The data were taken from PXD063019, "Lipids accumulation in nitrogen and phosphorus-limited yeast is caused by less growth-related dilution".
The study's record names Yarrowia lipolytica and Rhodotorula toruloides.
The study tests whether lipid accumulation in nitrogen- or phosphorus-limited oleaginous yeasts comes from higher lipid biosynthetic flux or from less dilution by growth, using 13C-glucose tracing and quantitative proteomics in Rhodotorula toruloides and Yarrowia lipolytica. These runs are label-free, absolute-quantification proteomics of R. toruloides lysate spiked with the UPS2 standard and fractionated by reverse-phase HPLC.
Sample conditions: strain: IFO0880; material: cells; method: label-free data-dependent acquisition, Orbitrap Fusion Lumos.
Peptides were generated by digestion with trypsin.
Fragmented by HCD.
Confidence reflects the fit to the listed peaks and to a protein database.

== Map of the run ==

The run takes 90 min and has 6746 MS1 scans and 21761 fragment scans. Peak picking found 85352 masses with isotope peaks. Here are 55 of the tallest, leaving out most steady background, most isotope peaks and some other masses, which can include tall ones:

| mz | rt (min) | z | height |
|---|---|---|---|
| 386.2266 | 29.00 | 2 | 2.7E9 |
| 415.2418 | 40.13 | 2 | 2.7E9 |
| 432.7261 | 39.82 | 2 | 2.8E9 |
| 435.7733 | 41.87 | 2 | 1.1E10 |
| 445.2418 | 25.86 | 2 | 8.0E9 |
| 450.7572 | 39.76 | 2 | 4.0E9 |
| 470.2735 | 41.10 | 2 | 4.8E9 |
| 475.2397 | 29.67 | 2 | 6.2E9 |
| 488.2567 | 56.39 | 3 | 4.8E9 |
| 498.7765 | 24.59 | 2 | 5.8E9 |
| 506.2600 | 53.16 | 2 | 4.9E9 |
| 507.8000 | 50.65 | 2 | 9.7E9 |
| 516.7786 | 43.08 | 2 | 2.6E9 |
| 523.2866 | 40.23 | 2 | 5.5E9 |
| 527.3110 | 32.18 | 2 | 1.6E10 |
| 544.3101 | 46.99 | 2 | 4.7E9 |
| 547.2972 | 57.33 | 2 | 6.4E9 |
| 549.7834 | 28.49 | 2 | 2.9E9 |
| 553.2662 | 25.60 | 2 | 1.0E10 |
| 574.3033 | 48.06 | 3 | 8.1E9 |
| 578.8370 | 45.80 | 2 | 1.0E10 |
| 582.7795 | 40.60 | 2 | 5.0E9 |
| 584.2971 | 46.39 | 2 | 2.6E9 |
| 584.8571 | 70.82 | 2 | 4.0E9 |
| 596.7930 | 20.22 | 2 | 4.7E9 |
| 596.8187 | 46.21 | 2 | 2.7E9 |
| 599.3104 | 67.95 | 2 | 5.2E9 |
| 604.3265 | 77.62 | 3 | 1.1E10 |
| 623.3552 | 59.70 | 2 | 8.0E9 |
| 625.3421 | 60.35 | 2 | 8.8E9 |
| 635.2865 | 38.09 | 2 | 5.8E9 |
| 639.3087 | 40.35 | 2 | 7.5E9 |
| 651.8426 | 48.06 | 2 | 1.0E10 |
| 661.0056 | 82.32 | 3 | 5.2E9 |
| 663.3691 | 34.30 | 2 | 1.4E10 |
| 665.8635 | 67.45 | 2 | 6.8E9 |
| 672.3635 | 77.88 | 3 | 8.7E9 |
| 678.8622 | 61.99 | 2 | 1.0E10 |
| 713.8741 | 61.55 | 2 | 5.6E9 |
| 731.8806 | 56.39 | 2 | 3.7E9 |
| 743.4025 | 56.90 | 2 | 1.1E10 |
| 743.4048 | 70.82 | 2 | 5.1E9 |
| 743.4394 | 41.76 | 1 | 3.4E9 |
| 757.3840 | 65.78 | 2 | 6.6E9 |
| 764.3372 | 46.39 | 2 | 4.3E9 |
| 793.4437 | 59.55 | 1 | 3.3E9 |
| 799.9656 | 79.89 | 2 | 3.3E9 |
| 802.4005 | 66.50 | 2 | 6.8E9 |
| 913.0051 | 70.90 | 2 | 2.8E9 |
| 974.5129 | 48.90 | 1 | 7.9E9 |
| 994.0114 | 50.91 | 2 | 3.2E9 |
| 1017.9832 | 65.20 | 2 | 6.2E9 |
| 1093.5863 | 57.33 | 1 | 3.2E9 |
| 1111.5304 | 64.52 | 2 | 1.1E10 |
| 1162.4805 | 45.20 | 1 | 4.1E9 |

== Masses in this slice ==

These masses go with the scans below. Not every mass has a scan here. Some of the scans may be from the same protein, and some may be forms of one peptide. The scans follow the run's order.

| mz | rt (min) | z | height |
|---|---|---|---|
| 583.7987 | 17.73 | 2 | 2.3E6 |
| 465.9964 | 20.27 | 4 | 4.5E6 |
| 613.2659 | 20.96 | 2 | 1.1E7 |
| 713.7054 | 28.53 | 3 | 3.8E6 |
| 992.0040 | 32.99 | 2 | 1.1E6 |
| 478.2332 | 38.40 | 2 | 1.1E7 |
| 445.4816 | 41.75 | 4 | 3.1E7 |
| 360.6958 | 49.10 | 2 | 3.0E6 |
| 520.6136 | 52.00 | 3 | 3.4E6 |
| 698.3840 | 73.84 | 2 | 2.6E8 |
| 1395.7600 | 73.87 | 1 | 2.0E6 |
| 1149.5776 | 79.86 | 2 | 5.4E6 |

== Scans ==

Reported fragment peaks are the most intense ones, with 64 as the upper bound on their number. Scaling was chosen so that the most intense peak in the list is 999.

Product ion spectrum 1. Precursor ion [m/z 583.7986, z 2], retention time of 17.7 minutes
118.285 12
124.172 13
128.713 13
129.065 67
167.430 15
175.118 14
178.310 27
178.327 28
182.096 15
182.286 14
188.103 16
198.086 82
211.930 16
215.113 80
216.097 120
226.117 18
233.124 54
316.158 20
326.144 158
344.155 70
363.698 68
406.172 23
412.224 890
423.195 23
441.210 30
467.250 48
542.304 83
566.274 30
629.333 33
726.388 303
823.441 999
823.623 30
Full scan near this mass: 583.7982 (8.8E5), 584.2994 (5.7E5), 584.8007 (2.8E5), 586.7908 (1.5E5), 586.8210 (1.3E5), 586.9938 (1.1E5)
Fragment annotation:
mz,ion
175.118,y1
542.304,y5
629.333,y6
726.388,y7
363.698,y7^2
823.441,y8
412.224,y8^2
129.065,b2
216.097,b3
344.155,b4
441.210,b5
467.250,y9-H2O^2
198.086,b3-H2O
326.144,b4-H2O
423.195,b5-H2O
188.103,a3
316.158,a4
226.117,QP internal
Peptide: AGSQPPSPAQAR
Conf.: confident
Source protein: Transmembrane adaptor Erv26-domain containing protein (AAT19DRAFT_8511, A0A2T0AHF7)

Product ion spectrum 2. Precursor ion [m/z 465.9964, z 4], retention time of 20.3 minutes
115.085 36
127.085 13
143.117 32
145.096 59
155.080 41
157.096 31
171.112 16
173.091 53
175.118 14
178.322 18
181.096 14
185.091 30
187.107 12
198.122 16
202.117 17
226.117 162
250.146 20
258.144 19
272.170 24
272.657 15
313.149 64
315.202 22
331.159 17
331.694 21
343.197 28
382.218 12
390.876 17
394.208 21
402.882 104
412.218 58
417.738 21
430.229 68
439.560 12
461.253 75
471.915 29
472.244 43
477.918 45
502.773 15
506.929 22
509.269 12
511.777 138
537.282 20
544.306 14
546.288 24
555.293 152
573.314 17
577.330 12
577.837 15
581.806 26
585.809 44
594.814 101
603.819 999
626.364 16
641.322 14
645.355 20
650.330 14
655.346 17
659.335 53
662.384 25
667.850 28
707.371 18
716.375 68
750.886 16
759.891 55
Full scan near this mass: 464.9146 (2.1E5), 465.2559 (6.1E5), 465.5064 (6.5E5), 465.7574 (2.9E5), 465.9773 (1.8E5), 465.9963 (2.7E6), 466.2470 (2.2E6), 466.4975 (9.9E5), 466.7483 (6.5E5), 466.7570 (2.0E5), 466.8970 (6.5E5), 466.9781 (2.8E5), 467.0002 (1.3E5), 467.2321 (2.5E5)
Fragment annotation:
mz,ion
175.118,y1
272.170,y2
662.384,y5
331.694,y5^2
382.218,y6^2
417.738,y7^2
461.253,y8^2
511.777,y9^2
555.293,y10^2
603.819,y11^2
402.882,y11^3
667.850,y12^2
716.375,y13^2
477.918,y13^3
759.891,y14^2
506.929,y14^3
173.091,b2
343.197,b4
430.229,b5
655.346,b7
645.355,y5-NH3
502.773,y9-H2O^2
546.288,y10-H2O^2
594.814,y11-H2O^2
659.335,y12-NH3^2
707.371,y13-H2O^2
750.886,y14-H2O^2
155.080,b2-H2O
226.117,b3-H2O
412.218,b5-H2O
509.269,b6-H2O
145.096,a2
315.202,a4
143.117,AV-CO internal
157.096,SP-CO internal
171.112,AV internal
185.091,SP internal
187.107,VS internal
258.144,AVS internal
313.149,SPQ internal
Peptide: ATAVSPQPSTSATPHRPR
Conf.: confident
Source protein: Lipoyl synthase, mitochondrial (FGENESH: predicted gene_5.304, A0A0K3CDC3)

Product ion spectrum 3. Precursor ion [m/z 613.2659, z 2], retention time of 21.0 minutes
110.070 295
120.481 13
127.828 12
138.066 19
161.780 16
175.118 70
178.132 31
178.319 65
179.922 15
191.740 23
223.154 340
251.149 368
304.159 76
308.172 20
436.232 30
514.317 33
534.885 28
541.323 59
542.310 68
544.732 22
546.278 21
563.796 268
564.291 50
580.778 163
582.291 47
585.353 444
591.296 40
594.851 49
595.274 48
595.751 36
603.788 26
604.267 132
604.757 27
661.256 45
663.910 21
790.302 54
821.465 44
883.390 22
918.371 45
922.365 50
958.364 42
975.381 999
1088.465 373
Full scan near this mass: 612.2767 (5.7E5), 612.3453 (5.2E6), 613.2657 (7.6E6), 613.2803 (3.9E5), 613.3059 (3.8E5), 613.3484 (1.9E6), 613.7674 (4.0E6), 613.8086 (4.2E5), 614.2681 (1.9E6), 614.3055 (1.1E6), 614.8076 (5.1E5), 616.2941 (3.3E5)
Fragment annotation:
mz,ion
175.118,y1
304.159,y2
661.256,y4
790.302,y5
918.371,y6
975.381,y7
1088.465,y8
544.732,y8^2
251.149,b2
308.172,b3
436.232,b4
922.365,b7
958.364,y7-NH3
223.154,a2
604.267,precursor-H2O^2
604.757,precursor-NH3^2
110.070,Imm-H
Peptide: HLGQEC[Nethylmaleimide]EER
Conf.: confident
Source protein: RHTO0S02e05798g1_1 (RHTO0S_02e05798g, A0A061APP4)

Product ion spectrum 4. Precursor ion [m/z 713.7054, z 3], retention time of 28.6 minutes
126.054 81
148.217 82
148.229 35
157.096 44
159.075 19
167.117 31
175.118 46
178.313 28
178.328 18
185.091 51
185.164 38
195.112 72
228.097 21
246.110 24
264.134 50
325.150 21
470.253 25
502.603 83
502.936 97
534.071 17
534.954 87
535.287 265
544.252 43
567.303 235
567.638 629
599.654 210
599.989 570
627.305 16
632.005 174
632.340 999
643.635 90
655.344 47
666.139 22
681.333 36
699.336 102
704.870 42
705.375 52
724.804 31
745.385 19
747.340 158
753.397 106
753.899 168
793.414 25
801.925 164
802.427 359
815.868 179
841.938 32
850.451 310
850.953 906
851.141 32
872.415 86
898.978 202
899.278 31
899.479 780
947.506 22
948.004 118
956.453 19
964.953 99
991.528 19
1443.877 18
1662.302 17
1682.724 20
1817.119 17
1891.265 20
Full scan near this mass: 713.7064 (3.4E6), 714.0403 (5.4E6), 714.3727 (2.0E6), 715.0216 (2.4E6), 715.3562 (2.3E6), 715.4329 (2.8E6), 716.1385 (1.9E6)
Fragment annotation:
mz,ion
175.118,y1
704.870,y14^2
753.397,y15^2
801.925,y16^2
850.451,y17^2
898.978,y18^2
947.506,y19^2
632.005,y19^3
159.075,b2
246.110,b3
793.414,y16-NH3^2
841.938,y17-NH3^2
228.097,b3-H2O
325.150,b4-H2O
705.375,y14^2 isotope
753.899,y15^2 isotope
Peptide: SASPPPPPPPSQQGQGAGLGRR
Conf.: probable
Source protein: Transmembrane adaptor Erv26-domain containing protein (AAT19DRAFT_8511, A0A2T0AHF7)

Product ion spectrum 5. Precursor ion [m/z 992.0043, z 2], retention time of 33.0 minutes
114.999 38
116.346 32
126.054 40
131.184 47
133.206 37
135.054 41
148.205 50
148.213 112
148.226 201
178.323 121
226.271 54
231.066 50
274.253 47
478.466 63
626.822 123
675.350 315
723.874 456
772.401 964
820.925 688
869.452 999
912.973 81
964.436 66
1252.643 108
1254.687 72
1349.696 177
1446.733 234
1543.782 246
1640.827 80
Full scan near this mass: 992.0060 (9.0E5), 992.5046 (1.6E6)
Compared with scan 4, this peptide measures about 156.10 Da lighter. Moved by the same mass, divided by the ion's charge: scan 4's y14^2 to 626.822 (y13^2 here), y15^2 to 675.350 (y14^2 here), y16^2 to 723.874 (y15^2 here), y17^2 to 772.401 (y16^2 here), y18^2 to 820.925 (y17^2 here).
Fragment annotation:
mz,ion
1252.643,y13
626.822,y13^2
1349.696,y14
675.350,y14^2
1446.733,y15
723.874,y15^2
1543.782,y16
772.401,y16^2
1640.827,y17
820.925,y17^2
869.452,y18^2
912.973,y19^2
Peptide: SASPPPPPPPSQQGQGAGLGR
Conf.: probable
Source protein: Transmembrane adaptor Erv26-domain containing protein (AAT19DRAFT_8511, A0A2T0AHF7)

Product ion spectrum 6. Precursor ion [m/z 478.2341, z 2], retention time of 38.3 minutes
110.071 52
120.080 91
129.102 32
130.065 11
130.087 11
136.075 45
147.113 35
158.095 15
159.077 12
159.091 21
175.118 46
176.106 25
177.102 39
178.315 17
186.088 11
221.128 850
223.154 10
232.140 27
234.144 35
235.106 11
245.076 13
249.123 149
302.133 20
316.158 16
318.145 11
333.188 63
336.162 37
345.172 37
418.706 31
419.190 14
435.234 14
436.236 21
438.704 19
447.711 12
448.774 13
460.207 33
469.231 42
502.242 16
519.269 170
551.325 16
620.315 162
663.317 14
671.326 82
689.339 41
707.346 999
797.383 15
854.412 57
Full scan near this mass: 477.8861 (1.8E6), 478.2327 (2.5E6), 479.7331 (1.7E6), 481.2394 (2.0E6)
Fragment annotation:
mz,ion
175.118,y1
232.140,y2
333.188,y3
519.269,y4
620.315,y5
707.346,y6
854.412,y7
249.123,b2
316.158,y3-NH3
502.242,y4-NH3
689.339,y6-H2O
345.172,y6-H2O^2
418.706,y7-H2O^2
318.145,b3-H2O
419.190,b4-H2O
221.128,a2
469.231,precursor-H2O^2
159.077,TG internal
235.106,FS internal
120.080,Imm-F
159.091,Imm-W
Peptide: TFSTWTGR
Conf.: confident
Source protein: RHTO0S02e05798g1_1 (RHTO0S_02e05798g, A0A061APP4)

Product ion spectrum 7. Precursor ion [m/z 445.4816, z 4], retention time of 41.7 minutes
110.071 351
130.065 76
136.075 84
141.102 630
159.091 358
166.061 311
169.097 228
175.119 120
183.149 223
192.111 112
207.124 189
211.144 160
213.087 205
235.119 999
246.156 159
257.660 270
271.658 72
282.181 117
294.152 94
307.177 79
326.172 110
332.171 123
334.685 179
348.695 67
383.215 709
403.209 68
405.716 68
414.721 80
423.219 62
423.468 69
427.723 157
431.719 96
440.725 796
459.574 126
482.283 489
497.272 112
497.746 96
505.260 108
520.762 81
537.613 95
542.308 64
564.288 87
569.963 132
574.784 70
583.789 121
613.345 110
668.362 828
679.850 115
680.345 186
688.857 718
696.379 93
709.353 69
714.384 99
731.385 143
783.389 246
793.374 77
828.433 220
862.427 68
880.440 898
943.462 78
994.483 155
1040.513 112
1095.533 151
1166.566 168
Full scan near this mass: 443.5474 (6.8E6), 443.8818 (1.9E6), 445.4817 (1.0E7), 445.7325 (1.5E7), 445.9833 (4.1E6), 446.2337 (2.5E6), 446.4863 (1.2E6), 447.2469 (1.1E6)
Fragment annotation:
mz,ion
175.119,y1
246.156,y2
383.215,y3
192.111,y3^2
482.283,y4
668.362,y5
334.685,y5^2
783.389,y6
880.440,y7
440.725,y7^2
294.152,y7^3
994.483,y8
497.746,y8^2
1095.533,y9
1166.566,y10
583.789,y10^2
688.857,y12^2
459.574,y12^3
505.260,y13^3
537.613,y14^3
569.963,y15^3
427.723,y15^4
169.097,b2
403.209,b4
613.345,b6
307.177,b6^2
326.172,y5-NH3^2
862.427,y7-H2O
431.719,y7-H2O^2
574.784,y10-H2O^2
679.850,y12-H2O^2
680.345,y12-NH3^2
141.102,a2
183.149,PL-CO internal
207.124,PH-CO internal
211.144,PL internal
213.087,PD internal
235.119,PH internal
282.181,PLA internal
332.171,PPH internal
497.272,PLATN internal
542.308,PPHPL internal
110.071,Imm-H
159.091,Imm-W
Peptide: APPHPLATNPDWVHAR
Conf.: confident
Source protein: FGENESH: predicted gene_5.623 protein (FGENESH: predicted gene_5.623, A0A0K3CF63)

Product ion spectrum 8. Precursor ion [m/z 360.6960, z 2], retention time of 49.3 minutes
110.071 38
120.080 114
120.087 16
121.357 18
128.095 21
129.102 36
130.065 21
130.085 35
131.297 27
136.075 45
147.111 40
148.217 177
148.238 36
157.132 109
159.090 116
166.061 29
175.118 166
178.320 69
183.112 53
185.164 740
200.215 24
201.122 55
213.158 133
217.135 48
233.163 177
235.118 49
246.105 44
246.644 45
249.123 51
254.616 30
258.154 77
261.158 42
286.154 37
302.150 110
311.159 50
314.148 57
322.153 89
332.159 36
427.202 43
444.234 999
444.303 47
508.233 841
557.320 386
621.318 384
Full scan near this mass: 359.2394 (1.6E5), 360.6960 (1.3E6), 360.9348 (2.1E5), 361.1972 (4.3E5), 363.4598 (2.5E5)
Fragment annotation: -
Peptide: none found

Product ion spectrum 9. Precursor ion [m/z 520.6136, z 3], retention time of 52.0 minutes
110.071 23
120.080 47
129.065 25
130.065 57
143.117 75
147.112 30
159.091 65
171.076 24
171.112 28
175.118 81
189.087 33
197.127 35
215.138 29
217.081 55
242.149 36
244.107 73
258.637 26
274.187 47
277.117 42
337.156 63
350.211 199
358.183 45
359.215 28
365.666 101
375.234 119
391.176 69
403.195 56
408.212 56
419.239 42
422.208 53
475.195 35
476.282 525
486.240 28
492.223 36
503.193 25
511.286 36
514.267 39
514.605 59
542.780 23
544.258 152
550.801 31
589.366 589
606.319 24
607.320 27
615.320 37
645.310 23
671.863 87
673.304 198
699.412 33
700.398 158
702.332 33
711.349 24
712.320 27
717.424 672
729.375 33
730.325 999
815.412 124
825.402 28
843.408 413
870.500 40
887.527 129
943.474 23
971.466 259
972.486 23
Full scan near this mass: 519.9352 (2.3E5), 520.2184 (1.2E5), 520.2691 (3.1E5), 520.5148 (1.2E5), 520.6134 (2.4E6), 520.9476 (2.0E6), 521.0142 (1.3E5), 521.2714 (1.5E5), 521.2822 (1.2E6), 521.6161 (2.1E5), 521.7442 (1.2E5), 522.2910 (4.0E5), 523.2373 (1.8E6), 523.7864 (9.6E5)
Fragment annotation:
mz,ion
175.118,y1
274.187,y2
375.234,y3
476.282,y4
589.366,y5
717.424,y6
359.215,y6^2
887.527,y8
358.183,b3
544.258,b4
673.304,b5
337.156,b5^2
730.325,b6
365.666,b6^2
843.408,b7
422.208,b7^2
971.466,b8
486.240,b8^2
542.780,b9^2
699.412,y6-H2O
700.398,y6-NH3
350.211,y6-H2O^2
870.500,y8-NH3
712.320,b6-H2O
825.402,b7-H2O
645.310,a5
702.332,a6
815.412,a7
943.474,a8
514.605,precursor-H2O^3
143.117,GI-CO internal
171.112,GI internal
197.127,IT-H2O internal
215.138,IT internal
242.149,IQ internal
159.091,Imm-W
Peptide: RSNWEGIQITTVR
Conf.: confident
Source protein: DUF6534 domain-containing protein (AAT19DRAFT_11221, A0A2S9ZXJ4)

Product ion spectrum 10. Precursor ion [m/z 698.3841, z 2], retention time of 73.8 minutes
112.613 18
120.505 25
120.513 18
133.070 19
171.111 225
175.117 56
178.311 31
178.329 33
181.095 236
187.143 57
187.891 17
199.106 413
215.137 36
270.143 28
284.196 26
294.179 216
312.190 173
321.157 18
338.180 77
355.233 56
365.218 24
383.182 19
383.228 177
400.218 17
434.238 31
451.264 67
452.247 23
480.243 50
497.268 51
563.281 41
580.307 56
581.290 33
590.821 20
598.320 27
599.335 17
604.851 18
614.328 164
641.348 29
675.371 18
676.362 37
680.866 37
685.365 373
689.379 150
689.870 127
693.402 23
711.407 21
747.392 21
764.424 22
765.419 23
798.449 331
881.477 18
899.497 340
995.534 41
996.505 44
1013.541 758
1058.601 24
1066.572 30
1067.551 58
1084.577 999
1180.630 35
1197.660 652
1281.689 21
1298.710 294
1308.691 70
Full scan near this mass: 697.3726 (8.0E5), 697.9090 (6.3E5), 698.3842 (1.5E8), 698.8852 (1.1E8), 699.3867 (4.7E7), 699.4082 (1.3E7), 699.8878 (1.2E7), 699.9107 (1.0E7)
Fragment annotation:
mz,ion
175.117,y1
338.180,y2
451.264,y3
614.328,y4
685.365,y5
798.449,y6
899.497,y7
1013.541,y8
1084.577,y9
1197.660,y10
599.335,y10^2
1298.710,y11
199.106,b2
312.190,b3
383.228,b4
497.268,b5
598.320,b6
711.407,b7
1058.601,b10
321.157,y2-NH3
434.238,y3-NH3
881.477,y7-H2O
995.534,y8-H2O
996.505,y8-NH3
1066.572,y9-H2O
1067.551,y9-NH3
1180.630,y10-NH3
590.821,y10-NH3^2
1281.689,y11-NH3
641.348,y11-NH3^2
181.095,b2-H2O
294.179,b3-H2O
365.218,b4-H2O
480.243,b5-NH3
580.307,b6-H2O
581.290,b6-NH3
693.402,b7-H2O
764.424,b8-H2O
765.419,b8-NH3
171.111,a2
284.196,a3
355.233,a4
689.379,precursor-H2O^2
689.870,precursor-NH3^2
187.143,TI-CO internal
215.137,TI internal
400.218,TIAN internal
Peptide: PTIANTLAYIYR
Conf.: confident
Source protein: Mitochondrial carrier protein, tricarboxylate carrier (Rt10032_c01g0519, A0A511K838)

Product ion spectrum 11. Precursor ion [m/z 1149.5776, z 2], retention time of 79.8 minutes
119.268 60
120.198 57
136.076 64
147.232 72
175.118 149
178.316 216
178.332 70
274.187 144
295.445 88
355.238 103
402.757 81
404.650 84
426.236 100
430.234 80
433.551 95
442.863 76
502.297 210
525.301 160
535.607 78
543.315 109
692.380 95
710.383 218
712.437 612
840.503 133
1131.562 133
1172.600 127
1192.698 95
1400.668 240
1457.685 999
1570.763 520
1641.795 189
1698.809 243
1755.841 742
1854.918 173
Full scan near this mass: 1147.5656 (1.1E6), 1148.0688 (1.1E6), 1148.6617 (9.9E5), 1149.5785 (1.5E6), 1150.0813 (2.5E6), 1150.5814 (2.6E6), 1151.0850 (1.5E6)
Fragment annotation:
mz,ion
175.118,y1
274.187,y2
502.297,y4
712.437,y6
840.503,y7
1172.600,y9
1400.668,y10
1457.685,y11
1570.763,y12
1641.795,y13
1698.809,y14
1755.841,y15
1854.918,y16
543.315,b6
426.236,b5-H2O
525.301,b6-H2O
710.383,b9-H2O
Peptide: IAASTVGGALGC[Nethylmaleimide]W[Dioxidation]NQPIEVVR
Conf.: probable
Source protein: Mitochondrial carrier protein, tricarboxylate carrier (Rt10032_c01g0519, A0A511K838)

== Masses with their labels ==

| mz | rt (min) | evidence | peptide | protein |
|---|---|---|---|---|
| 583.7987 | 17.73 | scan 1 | AGSQPPSPAQAR | Transmembrane adaptor Erv26-domain containing protein (A0A2T0AHF7) |
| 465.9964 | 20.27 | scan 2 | ATAVSPQPSTSATPHRPR | Lipoyl synthase, mitochondrial (A0A0K3CDC3) |
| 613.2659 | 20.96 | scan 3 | HLGQEC[Nethylmaleimide]EER | RHTO0S02e05798g1_1 (A0A061APP4) |
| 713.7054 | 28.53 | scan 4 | SASPPPPPPPSQQGQGAGLGRR | Transmembrane adaptor Erv26-domain containing protein (A0A2T0AHF7) |
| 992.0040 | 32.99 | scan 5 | SASPPPPPPPSQQGQGAGLGR | Transmembrane adaptor Erv26-domain containing protein (A0A2T0AHF7) |
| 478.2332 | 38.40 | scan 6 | TFSTWTGR | RHTO0S02e05798g1_1 (A0A061APP4) |
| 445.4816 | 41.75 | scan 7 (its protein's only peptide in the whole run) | APPHPLATNPDWVHAR | FGENESH: predicted gene_5.623 protein (A0A0K3CF63) (rests on one peptide) |
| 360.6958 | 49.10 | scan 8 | unlabelled | - |
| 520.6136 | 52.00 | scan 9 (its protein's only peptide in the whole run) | RSNWEGIQITTVR | DUF6534 domain-containing protein (A0A2S9ZXJ4) (rests on one peptide) |
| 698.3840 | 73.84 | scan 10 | PTIANTLAYIYR | Mitochondrial carrier protein, tricarboxylate carrier (A0A511K838) |
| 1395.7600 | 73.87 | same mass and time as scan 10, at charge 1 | PTIANTLAYIYR | Mitochondrial carrier protein, tricarboxylate carrier (A0A511K838) |
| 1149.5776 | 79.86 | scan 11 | IAASTVGGALGC[Nethylmaleimide]W[Dioxidation]NQPIEVVR | Mitochondrial carrier protein, tricarboxylate carrier (A0A511K838) |

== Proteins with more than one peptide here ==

- Scans 1, 4 and 5: 3 peptides of Transmembrane adaptor Erv26-domain containing protein (AAT19DRAFT_8511, A0A2T0AHF7). These scans cover residues 409-420 and 448-469 of its 494 residues.
- Scans 3 and 6: 2 peptides of RHTO0S02e05798g1_1 (RHTO0S_02e05798g, A0A061APP4). These scans cover residues 90-97 and 123-131 of its 177 residues.
- Scans 10 and 11: 2 peptides of Mitochondrial carrier protein, tricarboxylate carrier (Rt10032_c01g0519, A0A511K838). These scans cover residues 216-236 and 259-270 of its 311 residues.